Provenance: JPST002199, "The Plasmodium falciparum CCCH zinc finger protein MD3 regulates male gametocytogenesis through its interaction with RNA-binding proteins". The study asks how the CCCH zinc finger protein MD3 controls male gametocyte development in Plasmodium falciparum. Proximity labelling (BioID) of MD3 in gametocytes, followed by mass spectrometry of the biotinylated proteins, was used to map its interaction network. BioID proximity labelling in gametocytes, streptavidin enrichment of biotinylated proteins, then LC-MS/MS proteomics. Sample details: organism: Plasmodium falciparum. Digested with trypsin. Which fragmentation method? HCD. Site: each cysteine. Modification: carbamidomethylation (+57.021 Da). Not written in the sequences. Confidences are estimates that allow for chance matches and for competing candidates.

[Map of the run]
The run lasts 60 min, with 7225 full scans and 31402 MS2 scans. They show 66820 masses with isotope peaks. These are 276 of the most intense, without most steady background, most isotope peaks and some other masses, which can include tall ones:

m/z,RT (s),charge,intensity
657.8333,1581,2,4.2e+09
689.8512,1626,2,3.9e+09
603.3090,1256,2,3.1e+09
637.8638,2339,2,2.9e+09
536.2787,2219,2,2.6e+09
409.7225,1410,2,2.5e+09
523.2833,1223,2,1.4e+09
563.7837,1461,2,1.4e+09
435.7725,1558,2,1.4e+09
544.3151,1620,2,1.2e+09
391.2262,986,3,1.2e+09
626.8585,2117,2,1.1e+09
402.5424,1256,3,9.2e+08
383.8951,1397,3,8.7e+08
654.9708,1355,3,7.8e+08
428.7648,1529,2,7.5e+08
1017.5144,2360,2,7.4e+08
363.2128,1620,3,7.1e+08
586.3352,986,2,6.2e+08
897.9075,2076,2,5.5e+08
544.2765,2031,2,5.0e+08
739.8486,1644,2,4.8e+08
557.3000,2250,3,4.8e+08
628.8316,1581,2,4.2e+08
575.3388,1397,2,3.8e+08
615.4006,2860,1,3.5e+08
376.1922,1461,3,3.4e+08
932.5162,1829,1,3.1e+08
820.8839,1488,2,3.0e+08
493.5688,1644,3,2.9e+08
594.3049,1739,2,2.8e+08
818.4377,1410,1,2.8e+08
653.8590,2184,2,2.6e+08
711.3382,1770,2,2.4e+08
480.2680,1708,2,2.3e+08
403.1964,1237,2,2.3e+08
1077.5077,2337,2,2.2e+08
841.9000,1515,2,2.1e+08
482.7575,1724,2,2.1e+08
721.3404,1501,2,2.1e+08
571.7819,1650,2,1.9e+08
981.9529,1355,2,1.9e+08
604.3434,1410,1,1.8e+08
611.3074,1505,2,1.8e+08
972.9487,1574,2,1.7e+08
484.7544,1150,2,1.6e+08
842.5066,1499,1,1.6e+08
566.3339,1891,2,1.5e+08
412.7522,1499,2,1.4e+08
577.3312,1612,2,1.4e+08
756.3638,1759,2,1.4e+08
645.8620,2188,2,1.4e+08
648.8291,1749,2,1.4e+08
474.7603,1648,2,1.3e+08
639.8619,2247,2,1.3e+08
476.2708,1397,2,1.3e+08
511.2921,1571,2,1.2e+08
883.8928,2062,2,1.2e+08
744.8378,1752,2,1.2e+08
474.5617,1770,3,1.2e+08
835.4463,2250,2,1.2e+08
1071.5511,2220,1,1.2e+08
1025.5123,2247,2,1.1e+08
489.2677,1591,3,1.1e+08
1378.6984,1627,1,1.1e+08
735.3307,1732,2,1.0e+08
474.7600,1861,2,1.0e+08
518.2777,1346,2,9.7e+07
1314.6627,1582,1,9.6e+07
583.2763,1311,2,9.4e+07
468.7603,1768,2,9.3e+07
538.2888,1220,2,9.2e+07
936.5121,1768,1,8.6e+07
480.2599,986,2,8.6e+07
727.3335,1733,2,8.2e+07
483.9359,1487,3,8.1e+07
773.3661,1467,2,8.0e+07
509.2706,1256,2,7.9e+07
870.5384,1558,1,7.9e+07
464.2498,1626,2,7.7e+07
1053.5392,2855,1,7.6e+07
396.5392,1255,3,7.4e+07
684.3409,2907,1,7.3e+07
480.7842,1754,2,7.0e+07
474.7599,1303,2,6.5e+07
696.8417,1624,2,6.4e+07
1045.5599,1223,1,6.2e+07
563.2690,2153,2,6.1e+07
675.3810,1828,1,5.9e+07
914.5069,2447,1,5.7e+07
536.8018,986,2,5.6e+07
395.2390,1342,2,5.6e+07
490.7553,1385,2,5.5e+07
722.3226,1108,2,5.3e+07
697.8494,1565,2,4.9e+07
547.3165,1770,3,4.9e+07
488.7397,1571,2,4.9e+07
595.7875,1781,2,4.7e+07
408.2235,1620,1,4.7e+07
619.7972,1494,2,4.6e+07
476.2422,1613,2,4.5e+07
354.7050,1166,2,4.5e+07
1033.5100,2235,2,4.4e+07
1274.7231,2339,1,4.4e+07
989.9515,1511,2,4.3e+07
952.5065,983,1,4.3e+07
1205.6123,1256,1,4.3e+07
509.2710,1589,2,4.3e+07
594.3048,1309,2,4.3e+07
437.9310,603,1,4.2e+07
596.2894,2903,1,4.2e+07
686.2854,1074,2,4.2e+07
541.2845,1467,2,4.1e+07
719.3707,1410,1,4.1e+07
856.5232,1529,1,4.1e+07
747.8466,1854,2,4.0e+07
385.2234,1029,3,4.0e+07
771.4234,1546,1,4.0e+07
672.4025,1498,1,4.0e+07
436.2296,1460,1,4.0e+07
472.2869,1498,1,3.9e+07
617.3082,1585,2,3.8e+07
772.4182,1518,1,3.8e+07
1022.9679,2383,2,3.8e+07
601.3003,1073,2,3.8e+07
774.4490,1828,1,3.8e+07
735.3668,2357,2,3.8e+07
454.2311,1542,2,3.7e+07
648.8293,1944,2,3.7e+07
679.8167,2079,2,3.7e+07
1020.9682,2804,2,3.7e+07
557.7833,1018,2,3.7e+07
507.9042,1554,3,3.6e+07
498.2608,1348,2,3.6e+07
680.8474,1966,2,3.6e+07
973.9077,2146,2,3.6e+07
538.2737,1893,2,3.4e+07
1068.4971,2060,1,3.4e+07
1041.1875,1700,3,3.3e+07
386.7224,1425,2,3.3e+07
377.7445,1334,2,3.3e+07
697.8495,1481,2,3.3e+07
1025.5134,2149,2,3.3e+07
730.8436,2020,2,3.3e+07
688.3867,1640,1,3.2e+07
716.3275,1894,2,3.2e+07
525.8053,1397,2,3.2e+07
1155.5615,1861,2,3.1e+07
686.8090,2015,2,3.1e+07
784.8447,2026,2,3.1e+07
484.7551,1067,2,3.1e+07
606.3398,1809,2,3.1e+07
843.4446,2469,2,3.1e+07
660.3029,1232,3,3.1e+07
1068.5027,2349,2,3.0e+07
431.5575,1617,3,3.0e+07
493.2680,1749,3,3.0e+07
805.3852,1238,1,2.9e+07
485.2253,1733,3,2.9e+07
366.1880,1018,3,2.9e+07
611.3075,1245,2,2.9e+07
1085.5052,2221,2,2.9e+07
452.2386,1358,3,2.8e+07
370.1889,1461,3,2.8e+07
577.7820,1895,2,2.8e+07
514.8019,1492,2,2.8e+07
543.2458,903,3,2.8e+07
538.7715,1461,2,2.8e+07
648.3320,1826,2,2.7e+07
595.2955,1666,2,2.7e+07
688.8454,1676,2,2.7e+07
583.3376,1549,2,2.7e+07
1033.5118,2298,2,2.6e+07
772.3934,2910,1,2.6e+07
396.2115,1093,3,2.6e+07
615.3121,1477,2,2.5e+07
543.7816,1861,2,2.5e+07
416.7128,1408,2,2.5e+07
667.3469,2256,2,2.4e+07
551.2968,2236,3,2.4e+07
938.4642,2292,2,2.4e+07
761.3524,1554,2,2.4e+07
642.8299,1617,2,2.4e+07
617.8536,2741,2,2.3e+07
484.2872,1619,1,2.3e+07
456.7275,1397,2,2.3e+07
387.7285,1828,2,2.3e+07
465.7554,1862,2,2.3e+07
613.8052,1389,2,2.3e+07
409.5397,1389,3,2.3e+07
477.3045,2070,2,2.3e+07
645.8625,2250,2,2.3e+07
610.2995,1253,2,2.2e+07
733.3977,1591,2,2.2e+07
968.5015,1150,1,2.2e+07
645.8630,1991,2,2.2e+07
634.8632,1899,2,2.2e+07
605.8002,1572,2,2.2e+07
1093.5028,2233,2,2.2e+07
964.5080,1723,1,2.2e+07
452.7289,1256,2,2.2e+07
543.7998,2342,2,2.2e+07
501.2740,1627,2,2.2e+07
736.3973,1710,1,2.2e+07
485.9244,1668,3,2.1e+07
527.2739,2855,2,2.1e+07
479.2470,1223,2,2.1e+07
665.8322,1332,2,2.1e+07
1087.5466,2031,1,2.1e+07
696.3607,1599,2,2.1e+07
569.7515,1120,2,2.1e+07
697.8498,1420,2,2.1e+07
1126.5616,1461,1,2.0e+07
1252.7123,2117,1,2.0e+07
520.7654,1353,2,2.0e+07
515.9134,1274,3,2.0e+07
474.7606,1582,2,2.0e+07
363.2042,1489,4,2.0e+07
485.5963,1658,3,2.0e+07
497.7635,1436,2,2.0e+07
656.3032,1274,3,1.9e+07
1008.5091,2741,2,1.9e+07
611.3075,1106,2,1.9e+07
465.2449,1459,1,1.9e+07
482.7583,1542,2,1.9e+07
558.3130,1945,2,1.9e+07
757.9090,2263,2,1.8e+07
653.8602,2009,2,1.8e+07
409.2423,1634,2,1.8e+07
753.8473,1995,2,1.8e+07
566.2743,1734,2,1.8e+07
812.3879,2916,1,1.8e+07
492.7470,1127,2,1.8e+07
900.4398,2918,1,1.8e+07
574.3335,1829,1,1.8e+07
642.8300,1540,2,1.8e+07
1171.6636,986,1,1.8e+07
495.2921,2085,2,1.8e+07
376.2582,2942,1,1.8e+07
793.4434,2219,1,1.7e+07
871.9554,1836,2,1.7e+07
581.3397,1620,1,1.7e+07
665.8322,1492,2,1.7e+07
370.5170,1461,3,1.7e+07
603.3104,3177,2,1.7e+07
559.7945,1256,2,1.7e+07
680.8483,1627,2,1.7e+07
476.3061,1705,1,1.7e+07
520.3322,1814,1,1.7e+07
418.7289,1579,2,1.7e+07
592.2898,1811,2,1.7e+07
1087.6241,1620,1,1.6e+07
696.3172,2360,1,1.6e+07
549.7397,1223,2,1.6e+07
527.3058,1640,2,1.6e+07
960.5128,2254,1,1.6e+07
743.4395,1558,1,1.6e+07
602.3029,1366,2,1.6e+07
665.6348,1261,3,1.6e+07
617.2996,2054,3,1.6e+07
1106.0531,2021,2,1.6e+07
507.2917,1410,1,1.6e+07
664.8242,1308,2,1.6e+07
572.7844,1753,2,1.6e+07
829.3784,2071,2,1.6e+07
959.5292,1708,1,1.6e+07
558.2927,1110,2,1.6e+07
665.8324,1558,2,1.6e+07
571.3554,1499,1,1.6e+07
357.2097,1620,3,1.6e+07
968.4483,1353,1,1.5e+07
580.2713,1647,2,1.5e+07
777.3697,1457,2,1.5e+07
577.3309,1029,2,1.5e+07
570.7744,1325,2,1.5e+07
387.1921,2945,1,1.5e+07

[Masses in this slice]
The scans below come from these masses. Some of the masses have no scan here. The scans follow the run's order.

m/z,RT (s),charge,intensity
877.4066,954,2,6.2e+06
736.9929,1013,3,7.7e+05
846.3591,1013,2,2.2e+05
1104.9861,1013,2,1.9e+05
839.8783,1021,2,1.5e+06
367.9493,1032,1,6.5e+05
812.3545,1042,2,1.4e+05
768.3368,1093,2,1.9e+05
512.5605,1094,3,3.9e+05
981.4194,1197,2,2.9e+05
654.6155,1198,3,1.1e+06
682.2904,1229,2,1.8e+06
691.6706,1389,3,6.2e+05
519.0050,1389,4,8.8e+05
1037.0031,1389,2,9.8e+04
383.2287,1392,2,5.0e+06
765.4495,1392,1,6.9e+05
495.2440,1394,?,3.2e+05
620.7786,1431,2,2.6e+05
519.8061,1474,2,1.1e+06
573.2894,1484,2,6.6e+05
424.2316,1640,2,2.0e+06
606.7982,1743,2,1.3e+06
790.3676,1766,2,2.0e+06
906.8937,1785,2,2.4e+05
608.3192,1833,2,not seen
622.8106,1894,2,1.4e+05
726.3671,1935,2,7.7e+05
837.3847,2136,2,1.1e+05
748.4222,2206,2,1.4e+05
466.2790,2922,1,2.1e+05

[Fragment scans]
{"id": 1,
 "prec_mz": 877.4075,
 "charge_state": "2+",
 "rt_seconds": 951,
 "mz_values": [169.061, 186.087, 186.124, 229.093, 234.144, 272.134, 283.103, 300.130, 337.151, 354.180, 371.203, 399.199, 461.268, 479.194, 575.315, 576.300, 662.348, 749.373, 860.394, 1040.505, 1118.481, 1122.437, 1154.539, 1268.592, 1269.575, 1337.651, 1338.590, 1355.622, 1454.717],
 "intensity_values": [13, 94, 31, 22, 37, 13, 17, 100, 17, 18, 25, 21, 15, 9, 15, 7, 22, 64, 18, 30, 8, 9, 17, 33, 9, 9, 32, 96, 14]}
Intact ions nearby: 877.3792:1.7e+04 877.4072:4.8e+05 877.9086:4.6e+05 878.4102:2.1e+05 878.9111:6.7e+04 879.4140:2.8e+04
Sequences that fit:
1. ANNVSNNYQSSNNISK: very high, 99%
Fragment assignments:
* 234.144 = y2+ +SK
* 461.268 = y4+ +NI
* 575.315 = y5+ +N
* 662.348 = y6+ +S
* 749.373 = y7+ +S
* 1040.505 = y9+ +YQ
* 1154.539 = y10+ +N
* 1268.592 = y11+ +N
* 1355.622 = y12+ +S
* 186.087 = b2+ +AN
* 300.130 = b3+ +N
* 399.199 = b4+ +V
* 860.394 = y8-NH3+
* 1338.590 = y12-NH3+
* 169.061 = b2-NH3+
* 283.103 = b3-NH3+
* 272.134 = a3+
* 371.203 = a4+
* 229.093 = internal NN

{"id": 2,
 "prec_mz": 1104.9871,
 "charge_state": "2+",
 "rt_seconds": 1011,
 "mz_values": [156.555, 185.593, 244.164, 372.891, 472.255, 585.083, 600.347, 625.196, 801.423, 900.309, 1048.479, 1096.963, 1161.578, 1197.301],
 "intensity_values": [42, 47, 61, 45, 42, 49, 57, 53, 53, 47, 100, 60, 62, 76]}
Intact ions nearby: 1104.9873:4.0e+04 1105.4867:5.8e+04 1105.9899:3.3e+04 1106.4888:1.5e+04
Sequences that fit:
1. NNNQDFNSNICSSNKNNPK: high, 90%
Fragment assignments:
* 244.164 = y2+ +PK
* 472.255 = y4+ +NN
* 600.347 = y5+ +K
* 801.423 = y7+ +SN
* 1048.479 = y9+ +CS
* 1161.578 = y10+ +I

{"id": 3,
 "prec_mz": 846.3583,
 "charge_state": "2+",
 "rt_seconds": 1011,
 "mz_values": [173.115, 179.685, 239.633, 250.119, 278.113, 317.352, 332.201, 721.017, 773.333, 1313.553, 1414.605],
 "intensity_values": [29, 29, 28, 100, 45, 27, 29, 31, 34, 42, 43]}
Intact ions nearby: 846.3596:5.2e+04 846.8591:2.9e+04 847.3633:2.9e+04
Sequences that fit:
1. NYTSNNSGDYNESVK: low, 60%
Fragment assignments:
* 1313.553 = y12+
* 1414.605 = y13+ +T
* 278.113 = b2+ +NY
* 250.119 = a2+

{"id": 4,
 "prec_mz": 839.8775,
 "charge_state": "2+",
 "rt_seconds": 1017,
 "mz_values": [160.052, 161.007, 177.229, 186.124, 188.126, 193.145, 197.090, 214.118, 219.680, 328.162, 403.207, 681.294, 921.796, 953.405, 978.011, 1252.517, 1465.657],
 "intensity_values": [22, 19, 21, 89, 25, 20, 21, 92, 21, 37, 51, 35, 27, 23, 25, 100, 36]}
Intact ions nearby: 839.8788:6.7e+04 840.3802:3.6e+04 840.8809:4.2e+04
Sequences that fit:
1. NVNVGQNSNAYDNNR: high, 90%
Fragment assignments:
* 403.207 = y3+ +NNR
* 681.294 = y5+ +YD
* 953.405 = y8+ +SNA
* 1252.517 = y11+ +GQN
* 214.118 = b2+ +NV
* 328.162 = b3+ +N
* 197.090 = b2-NH3+
* 186.124 = a2+

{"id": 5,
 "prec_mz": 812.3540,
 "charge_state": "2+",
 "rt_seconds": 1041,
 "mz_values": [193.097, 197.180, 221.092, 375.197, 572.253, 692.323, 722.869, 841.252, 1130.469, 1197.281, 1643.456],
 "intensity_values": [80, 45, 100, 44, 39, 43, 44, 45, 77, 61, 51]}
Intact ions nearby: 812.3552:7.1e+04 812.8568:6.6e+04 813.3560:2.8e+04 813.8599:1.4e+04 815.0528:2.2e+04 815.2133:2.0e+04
Sequences that fit:
1. GYATTNSNNYYNNK: low, 60%
Fragment assignments:
* 375.197 = y3+ +NNK
* 1130.469 = y9+
* 221.092 = b2+ +GY
* 193.097 = a2+

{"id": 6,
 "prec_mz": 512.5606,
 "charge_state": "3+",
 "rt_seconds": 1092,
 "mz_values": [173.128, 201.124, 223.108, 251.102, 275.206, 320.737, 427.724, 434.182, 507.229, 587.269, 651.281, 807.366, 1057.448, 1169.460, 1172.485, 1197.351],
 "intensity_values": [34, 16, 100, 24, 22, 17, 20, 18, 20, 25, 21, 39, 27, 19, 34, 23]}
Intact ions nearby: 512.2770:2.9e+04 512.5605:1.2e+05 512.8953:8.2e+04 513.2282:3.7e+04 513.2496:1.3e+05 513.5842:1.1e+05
Sequences that fit:
1. ISYDSYCEQDKK: high, 90%
Fragment assignments:
* 275.206 = y2+ +KK
* 807.366 = y6+
* 1057.448 = y8+ +SY
* 1172.485 = y9+ +D
* 201.124 = b2+ +IS
* 173.128 = a2+

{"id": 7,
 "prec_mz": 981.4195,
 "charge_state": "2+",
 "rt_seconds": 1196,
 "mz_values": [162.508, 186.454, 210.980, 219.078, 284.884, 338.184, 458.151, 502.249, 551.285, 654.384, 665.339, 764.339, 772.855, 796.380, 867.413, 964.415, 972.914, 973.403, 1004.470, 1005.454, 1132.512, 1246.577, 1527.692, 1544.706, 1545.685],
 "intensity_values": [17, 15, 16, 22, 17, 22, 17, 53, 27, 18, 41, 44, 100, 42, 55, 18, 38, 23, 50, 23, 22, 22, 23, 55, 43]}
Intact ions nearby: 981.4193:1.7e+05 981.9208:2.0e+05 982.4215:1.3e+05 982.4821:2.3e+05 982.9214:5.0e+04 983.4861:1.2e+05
Sequences that fit:
1. DMGNPSNNQHAMNNVYR: very high, 99%
Fragment assignments:
* 338.184 = y2+ +YR
* 551.285 = y4+ +NV
* 665.339 = y5+ +N
* 796.380 = y6+ +M
* 867.413 = y7+ +A
* 1004.470 = y8+ +H
* 1246.577 = y10+ +NQ
* 1544.706 = y13+ +PSN
* 772.855 = y13++
* 1527.692 = y13-NH3+
* 764.339 = y13-NH3++
* 219.078 = a2+
* 972.914 = precursor-NH3++

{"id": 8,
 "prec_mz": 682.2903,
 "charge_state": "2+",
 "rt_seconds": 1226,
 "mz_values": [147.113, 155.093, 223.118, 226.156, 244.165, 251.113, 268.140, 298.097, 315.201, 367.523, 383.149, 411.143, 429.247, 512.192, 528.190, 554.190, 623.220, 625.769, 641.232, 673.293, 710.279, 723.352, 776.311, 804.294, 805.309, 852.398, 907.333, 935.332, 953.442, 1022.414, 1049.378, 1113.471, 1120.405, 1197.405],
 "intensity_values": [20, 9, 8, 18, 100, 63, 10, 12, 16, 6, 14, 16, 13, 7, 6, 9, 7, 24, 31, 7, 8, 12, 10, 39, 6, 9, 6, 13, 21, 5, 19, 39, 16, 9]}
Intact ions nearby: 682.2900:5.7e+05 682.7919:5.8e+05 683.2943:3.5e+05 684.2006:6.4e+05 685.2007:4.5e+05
Sequences that fit:
1. [Acetyl]-AHCTEYMNAPK: very high, 99%
Fragment assignments:
* 147.113 = y1+ +K
* 244.165 = y2+ +P
* 315.201 = y3+ +A
* 429.247 = y4+ +N
* 723.352 = y6+ +YM
* 852.398 = y7+ +E
* 953.442 = y8+ +T
* 1113.471 = y9+ +C
* 625.769 = y10++ +H
* 251.113 = b2+ +[Acetyl]-AH
* 411.143 = b3+ +C
* 512.192 = b4+ +T
* 641.232 = b5+ +E
* 804.294 = b6+ +Y
* 935.332 = b7+ +M
* 1049.378 = b8+ +N
* 1120.405 = b9+ +A
* 226.156 = y2-H2O+
* 623.220 = b5-H2O+
* 223.118 = a2+
* 383.149 = a3+
* 673.293 = precursor-H2O++
* 298.097 = internal HC
* 528.190 = internal HCTE
* 554.190 = internal CTEY

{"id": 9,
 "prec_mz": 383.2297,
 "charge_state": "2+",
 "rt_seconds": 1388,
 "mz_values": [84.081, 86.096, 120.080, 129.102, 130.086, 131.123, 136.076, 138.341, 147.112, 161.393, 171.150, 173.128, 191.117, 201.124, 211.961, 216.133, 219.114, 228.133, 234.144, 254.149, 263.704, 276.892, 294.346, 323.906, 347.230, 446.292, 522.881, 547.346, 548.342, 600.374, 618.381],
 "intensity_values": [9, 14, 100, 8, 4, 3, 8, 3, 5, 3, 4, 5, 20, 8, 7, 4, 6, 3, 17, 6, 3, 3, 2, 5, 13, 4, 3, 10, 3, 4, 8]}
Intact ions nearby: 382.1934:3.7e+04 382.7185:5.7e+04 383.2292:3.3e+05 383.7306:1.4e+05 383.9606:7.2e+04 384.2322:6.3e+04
Sequences that fit:
1. FATVISK: very high, 99%
Fragment assignments:
* 147.112 = y1+ +K
* 234.144 = y2+ +S
* 347.230 = y3+ +I
* 446.292 = y4+ +V
* 547.346 = y5+ +T
* 618.381 = y6+ +A
* 219.114 = b2+ +FA
* 129.102 = y1-H2O+
* 130.086 = y1-NH3+
* 216.133 = y2-H2O+
* 600.374 = y6-H2O+
* 191.117 = a2+
* 173.128 = internal TV-CO
* 201.124 = internal TV
* 84.081 = imm. K-NH3
* 86.096 = imm. L/I
* 120.080 = imm. F

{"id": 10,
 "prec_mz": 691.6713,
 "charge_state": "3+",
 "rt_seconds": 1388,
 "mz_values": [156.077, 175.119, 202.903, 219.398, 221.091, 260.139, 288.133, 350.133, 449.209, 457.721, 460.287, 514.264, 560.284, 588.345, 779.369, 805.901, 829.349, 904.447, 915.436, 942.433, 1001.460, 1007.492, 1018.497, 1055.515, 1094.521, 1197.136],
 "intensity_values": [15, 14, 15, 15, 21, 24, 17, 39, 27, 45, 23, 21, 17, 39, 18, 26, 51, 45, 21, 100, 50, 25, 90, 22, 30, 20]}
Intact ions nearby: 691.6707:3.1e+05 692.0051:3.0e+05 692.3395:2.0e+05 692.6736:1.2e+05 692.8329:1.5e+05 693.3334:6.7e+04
Sequences that fit:
1. YGEIHDNLLNSNDQGQKK: very high, 99%
Fragment assignments:
* 460.287 = y4+
* 588.345 = y5+ +Q
* 904.447 = y8+ +SND
* 1018.497 = y9+ +N
* 805.901 = y14++
* 221.091 = b2+ +YG
* 350.133 = b3+ +E
* 829.349 = b7+
* 942.433 = b8+ +L
* 1055.515 = b9+ +L
* 1001.460 = y9-NH3+

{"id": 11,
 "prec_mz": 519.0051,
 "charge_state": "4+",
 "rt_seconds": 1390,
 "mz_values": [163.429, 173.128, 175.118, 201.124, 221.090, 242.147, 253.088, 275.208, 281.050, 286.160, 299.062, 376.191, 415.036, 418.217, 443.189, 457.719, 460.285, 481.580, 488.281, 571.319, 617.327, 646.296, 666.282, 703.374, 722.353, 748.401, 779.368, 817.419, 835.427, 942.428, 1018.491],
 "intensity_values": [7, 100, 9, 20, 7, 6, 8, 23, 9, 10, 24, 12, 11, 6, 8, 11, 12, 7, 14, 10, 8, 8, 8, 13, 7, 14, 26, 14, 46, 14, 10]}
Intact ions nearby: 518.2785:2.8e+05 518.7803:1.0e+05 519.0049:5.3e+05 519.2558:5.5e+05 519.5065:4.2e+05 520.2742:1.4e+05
The same neutral mass as scan 10, at another charge and at about the same time. Shared peaks include scan 10's b2+, b8+, y4+ and y9+.
Sequences that fit:
1. YGEIHDNLLNSNDQGQKK: high, 90%
Fragment assignments:
* 275.208 = y2+ +KK
* 460.285 = y4+ +GQ
* 703.374 = y6+ +DQ
* 817.419 = y7+ +N
* 1018.491 = y9+ +NS
* 221.090 = b2+ +YG
* 942.428 = b8+
* 571.319 = y5-NH3+
* 286.160 = y5-NH3++

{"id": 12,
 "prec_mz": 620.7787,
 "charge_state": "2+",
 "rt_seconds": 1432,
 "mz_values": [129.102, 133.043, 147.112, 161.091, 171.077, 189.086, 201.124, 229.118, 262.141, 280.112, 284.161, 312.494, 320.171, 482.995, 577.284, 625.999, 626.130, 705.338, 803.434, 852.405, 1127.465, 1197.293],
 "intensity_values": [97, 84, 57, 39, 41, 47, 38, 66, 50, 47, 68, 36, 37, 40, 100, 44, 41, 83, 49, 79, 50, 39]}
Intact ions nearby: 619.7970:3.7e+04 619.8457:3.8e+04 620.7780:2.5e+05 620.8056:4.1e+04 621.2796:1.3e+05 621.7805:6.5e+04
Sequences that fit:
1. IDCFQSDIDK: very high, 99%
Fragment assignments:
* 147.112 = y1+ +K
* 262.141 = y2+ +D
* 577.284 = y5+ +SDI
* 705.338 = y6+ +Q
* 852.405 = y7+ +F
* 1127.465 = y9+ +DC
* 229.118 = b2+ +ID
* 129.102 = y1-H2O+
* 201.124 = a2+
* 133.043 = imm. C(cam)

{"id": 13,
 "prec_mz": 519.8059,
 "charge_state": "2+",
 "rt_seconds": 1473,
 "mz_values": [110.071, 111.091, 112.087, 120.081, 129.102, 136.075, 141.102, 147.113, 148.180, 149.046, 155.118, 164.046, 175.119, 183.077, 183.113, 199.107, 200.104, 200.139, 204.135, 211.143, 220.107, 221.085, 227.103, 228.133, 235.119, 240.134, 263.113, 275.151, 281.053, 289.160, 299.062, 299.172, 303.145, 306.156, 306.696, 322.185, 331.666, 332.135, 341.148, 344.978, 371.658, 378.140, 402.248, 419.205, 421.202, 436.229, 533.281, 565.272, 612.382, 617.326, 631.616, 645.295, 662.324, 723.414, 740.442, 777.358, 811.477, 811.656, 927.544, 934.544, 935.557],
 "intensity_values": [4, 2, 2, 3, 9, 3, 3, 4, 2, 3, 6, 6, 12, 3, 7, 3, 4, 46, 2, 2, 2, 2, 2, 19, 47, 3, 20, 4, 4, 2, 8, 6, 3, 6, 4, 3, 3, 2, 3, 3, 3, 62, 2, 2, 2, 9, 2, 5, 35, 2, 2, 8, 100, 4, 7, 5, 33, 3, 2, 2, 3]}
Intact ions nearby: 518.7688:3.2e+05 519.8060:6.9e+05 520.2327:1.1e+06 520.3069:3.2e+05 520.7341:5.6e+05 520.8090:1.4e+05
Sequences that fit:
1. NIAQPIINR: very high, 99%
Fragment assignments:
* 175.119 = y1+ +R
* 289.160 = y2+ +N
* 402.248 = y3+ +I
* 612.382 = y5+ +PI
* 306.696 = y5++
* 740.442 = y6+ +Q
* 811.477 = y7+ +A
* 228.133 = b2+ +NI
* 299.172 = b3+ +A
* 723.414 = y6-NH3+
* 200.139 = a2+
* 112.087 = imm. R-NH3

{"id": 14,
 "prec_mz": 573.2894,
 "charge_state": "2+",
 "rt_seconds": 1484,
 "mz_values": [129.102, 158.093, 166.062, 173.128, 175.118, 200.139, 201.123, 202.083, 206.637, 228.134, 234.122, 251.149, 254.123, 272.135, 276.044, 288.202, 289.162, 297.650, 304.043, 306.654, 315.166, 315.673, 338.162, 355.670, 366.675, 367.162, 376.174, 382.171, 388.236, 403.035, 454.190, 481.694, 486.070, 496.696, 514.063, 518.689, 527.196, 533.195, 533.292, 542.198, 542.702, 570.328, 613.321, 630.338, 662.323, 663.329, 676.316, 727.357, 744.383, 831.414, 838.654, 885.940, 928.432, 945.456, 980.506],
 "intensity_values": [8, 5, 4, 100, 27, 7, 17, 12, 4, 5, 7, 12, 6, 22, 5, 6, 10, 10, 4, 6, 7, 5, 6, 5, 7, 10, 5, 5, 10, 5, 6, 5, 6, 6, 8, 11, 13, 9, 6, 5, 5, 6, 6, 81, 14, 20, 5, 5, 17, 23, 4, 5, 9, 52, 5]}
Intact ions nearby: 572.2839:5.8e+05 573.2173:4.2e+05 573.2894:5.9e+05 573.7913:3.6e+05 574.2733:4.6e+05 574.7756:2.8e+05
Sequences that fit:
1. SINSNPMNIR: very high, 99%
Fragment assignments:
* 175.118 = y1+ +R
* 288.202 = y2+ +I
* 630.338 = y5+ +PMN
* 315.673 = y5++
* 744.383 = y6+ +N
* 831.414 = y7+ +S
* 945.456 = y8+ +N
* 201.123 = b2+ +SI
* 315.166 = b3+ +N
* 158.093 = y1-NH3+
* 727.357 = y6-NH3+
* 928.432 = y8-NH3+
* 173.128 = a2+
* 200.139 = internal IN-CO
* 202.083 = internal NS
* 228.134 = internal IN

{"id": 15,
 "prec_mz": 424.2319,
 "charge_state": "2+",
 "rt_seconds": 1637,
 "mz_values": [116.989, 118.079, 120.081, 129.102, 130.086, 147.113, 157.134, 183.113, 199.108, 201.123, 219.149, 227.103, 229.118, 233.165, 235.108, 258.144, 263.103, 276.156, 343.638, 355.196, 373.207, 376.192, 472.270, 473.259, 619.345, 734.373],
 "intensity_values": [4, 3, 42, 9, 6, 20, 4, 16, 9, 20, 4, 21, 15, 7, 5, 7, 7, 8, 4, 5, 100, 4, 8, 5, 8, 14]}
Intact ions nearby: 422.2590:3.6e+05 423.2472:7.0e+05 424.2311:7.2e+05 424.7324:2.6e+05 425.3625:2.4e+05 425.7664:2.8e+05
Sequences that fit:
1. LDFVPEK: very high, 99%
Fragment assignments:
* 147.113 = y1+ +K
* 276.156 = y2+ +E
* 373.207 = y3+ +P
* 619.345 = y5+ +FV
* 734.373 = y6+ +D
* 229.118 = b2+ +LD
* 129.102 = y1-H2O+
* 130.086 = y1-NH3+
* 258.144 = y2-H2O+
* 355.196 = y3-H2O+
* 201.123 = a2+
* 199.108 = internal PE-CO
* 227.103 = internal PE
* 235.108 = internal DF-CO
* 263.103 = internal DF
* 120.081 = imm. F

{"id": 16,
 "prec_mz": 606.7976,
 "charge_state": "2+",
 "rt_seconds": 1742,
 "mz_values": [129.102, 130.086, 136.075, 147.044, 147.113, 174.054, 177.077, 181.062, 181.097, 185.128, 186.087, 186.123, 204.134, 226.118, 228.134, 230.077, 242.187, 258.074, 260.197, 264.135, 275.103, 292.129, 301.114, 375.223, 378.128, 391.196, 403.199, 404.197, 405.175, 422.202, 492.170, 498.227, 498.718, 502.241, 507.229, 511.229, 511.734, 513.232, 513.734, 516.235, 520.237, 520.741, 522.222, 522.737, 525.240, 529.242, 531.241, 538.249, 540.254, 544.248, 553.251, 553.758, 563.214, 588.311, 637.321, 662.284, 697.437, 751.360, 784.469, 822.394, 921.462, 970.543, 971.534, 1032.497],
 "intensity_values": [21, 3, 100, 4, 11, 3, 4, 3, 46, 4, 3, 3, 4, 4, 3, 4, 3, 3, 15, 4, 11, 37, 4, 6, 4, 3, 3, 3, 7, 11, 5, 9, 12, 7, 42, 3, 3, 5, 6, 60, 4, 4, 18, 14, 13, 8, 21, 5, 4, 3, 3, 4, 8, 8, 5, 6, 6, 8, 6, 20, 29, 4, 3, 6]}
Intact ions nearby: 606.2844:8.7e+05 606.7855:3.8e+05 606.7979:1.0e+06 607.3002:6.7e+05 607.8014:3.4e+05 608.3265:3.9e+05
Sequences that fit:
1. YQVANDFDIK: very high, 99%
Fragment assignments:
* 147.113 = y1+ +K
* 260.197 = y2+ +I
* 375.223 = y3+ +D
* 637.321 = y5+ +DF
* 751.360 = y6+ +N
* 822.394 = y7+ +A
* 921.462 = y8+ +V
* 292.129 = b2+ +YQ
* 391.196 = b3+ +V
* 129.102 = y1-H2O+
* 130.086 = y1-NH3+
* 242.187 = y2-H2O+
* 1032.497 = y9-NH3+
* 275.103 = b2-NH3+
* 264.135 = a2+
* 301.114 = internal AND
* 378.128 = internal DFD
* 492.170 = internal NDFD
* 136.075 = imm. Y

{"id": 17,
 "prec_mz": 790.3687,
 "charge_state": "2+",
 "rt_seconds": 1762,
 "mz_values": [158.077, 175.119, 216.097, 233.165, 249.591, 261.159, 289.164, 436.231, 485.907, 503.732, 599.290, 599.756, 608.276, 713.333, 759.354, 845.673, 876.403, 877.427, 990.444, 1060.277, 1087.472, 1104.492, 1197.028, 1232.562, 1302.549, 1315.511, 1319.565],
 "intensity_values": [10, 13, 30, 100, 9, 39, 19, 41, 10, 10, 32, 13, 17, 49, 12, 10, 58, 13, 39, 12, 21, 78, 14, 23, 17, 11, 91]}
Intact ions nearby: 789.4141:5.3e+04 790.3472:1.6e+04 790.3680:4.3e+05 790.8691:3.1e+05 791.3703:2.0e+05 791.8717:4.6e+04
Sequences that fit:
1. IFSQNNYNYFNR: very high, 99%
Fragment assignments:
* 175.119 = y1+ +R
* 289.164 = y2+ +N
* 436.231 = y3+ +F
* 599.290 = y4+ +Y
* 713.333 = y5+ +N
* 876.403 = y6+ +Y
* 990.444 = y7+ +N
* 1104.492 = y8+ +N
* 1232.562 = y9+ +Q
* 1319.565 = y10+ +S
* 261.159 = b2+ +IF
* 1087.472 = y8-NH3+
* 1302.549 = y10-NH3+
* 233.165 = a2+
* 216.097 = internal SQ

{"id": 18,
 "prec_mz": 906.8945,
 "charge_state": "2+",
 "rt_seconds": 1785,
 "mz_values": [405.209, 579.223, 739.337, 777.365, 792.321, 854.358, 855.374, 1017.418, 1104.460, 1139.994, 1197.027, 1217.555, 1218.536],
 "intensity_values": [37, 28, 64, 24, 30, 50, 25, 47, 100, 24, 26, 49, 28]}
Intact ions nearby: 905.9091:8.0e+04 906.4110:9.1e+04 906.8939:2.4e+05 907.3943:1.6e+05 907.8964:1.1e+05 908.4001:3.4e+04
Sequences that fit:
1. YGNNFLSYN[Deamidated]GNYGSNK: high, 90%
Fragment assignments:
* 405.209 = y4+
* 739.337 = y7+ +GNY
* 854.358 = y8+ +N[Deamidated]
* 1017.418 = y9+ +Y
* 1104.460 = y10+ +S
* 1217.555 = y11+ +L
* 579.223 = b5-NH3+

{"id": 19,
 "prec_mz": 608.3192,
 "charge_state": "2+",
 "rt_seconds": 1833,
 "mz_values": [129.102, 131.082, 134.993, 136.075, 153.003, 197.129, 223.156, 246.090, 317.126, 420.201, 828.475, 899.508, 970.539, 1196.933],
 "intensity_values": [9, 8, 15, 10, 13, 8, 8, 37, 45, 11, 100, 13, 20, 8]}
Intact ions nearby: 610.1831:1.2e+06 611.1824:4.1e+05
Sequences that fit:
1. MNAAPVIVGGMR: high, 90%
Fragment assignments:
* 420.201 = y4+
* 828.475 = y8+
* 899.508 = y9+ +A
* 970.539 = y10+ +A
* 246.090 = b2+ +MN
* 317.126 = b3+ +A
* 197.129 = internal PV

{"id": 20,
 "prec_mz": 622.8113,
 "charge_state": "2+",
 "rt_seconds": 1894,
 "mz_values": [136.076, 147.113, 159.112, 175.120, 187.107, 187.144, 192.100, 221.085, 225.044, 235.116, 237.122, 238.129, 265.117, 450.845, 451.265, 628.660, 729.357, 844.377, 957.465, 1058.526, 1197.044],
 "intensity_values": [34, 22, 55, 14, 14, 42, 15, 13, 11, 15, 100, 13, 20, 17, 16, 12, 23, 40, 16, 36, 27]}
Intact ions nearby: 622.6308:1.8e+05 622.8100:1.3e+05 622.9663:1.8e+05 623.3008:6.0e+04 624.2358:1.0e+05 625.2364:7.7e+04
Sequences that fit:
1. SVTIDYDLYR: very high, 99%
Fragment assignments:
* 175.120 = y1+ +R
* 451.265 = y3+ +LY
* 729.357 = y5+ +YD
* 844.377 = y6+ +D
* 957.465 = y7+ +I
* 1058.526 = y8+ +T
* 187.107 = b2+ +SV
* 159.112 = a2+
* 136.076 = imm. Y

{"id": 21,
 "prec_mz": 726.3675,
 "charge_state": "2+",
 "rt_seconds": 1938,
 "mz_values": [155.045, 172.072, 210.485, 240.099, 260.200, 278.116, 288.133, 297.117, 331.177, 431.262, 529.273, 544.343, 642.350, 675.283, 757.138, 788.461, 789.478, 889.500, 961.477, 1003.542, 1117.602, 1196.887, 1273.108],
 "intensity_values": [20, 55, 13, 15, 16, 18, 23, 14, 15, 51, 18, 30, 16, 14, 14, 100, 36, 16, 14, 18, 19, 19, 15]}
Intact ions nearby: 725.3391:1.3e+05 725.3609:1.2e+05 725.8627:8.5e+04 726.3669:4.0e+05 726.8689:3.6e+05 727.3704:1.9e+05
Sequences that fit:
1. GNYNNTPFLGNIK: very high, 99%
Fragment assignments:
* 260.200 = y2+ +IK
* 431.262 = y4+ +GN
* 544.343 = y5+ +L
* 788.461 = y7+ +PF
* 889.500 = y8+ +T
* 1003.542 = y9+ +N
* 1117.602 = y10+ +N
* 172.072 = b2+ +GN
* 155.045 = b2-NH3+
* 529.273 = internal PFLGN

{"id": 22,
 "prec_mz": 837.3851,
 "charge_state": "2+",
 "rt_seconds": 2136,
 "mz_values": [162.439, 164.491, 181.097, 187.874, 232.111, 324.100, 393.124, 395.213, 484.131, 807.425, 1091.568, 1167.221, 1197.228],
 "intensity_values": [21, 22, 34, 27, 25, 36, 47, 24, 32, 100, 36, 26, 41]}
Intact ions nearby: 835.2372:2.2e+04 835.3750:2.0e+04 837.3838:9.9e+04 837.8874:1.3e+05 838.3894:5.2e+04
Sequences that fit:
1. YCCVNGIPLSDFTK: high, 90%
Fragment assignments:
* 807.425 = y7+
* 1091.568 = y10+ +NGI
* 324.100 = b2+ +YC
* 484.131 = b3+ +C
* 395.213 = y7-H2O++

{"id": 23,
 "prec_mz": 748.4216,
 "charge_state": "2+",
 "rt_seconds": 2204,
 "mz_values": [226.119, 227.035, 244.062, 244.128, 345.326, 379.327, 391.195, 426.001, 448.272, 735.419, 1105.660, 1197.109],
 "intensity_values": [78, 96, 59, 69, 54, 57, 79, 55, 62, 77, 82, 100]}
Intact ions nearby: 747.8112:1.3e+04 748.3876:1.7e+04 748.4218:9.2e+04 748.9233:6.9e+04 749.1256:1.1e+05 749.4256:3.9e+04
Sequences that fit:
1. DKFLASVSTVLTSK: moderate, 65%
Fragment assignments:
* 448.272 = y4+
* 735.419 = y7+ +STV
* 244.128 = b2+ +DK
* 391.195 = b3+ +F
* 226.119 = b2-H2O+

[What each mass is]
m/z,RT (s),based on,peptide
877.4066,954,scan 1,ANNVSNNYQSSNNISK
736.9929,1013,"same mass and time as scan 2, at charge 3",NNNQDFNSNICSSNKNNPK
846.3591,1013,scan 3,NYTSNNSGDYNESVK (uncertain)
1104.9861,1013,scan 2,NNNQDFNSNICSSNKNNPK
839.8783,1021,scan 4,NVNVGQNSNAYDNNR
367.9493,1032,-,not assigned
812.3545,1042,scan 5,GYATTNSNNYYNNK (uncertain)
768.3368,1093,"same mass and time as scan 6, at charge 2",ISYDSYCEQDKK
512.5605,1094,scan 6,ISYDSYCEQDKK
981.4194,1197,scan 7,DMGNPSNNQHAMNNVYR
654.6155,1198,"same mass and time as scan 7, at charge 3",DMGNPSNNQHAMNNVYR
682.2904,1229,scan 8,[Acetyl]-AHCTEYMNAPK
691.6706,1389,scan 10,YGEIHDNLLNSNDQGQKK
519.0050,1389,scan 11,YGEIHDNLLNSNDQGQKK
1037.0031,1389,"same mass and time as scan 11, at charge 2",YGEIHDNLLNSNDQGQKK
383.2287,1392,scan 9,FATVISK
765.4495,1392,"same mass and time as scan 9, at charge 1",FATVISK
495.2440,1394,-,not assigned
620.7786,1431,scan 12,IDCFQSDIDK
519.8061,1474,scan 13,NIAQPIINR
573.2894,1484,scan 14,SINSNPMNIR
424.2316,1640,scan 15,LDFVPEK
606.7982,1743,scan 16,YQVANDFDIK
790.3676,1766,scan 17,IFSQNNYNYFNR
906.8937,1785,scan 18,YGNNFLSYN[Deamidated]GNYGSNK
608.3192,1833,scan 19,MNAAPVIVGGMR
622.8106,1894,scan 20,SVTIDYDLYR
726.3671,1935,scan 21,GNYNNTPFLGNIK
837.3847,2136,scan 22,YCCVNGIPLSDFTK
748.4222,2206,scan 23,DKFLASVSTVLTSK (uncertain)
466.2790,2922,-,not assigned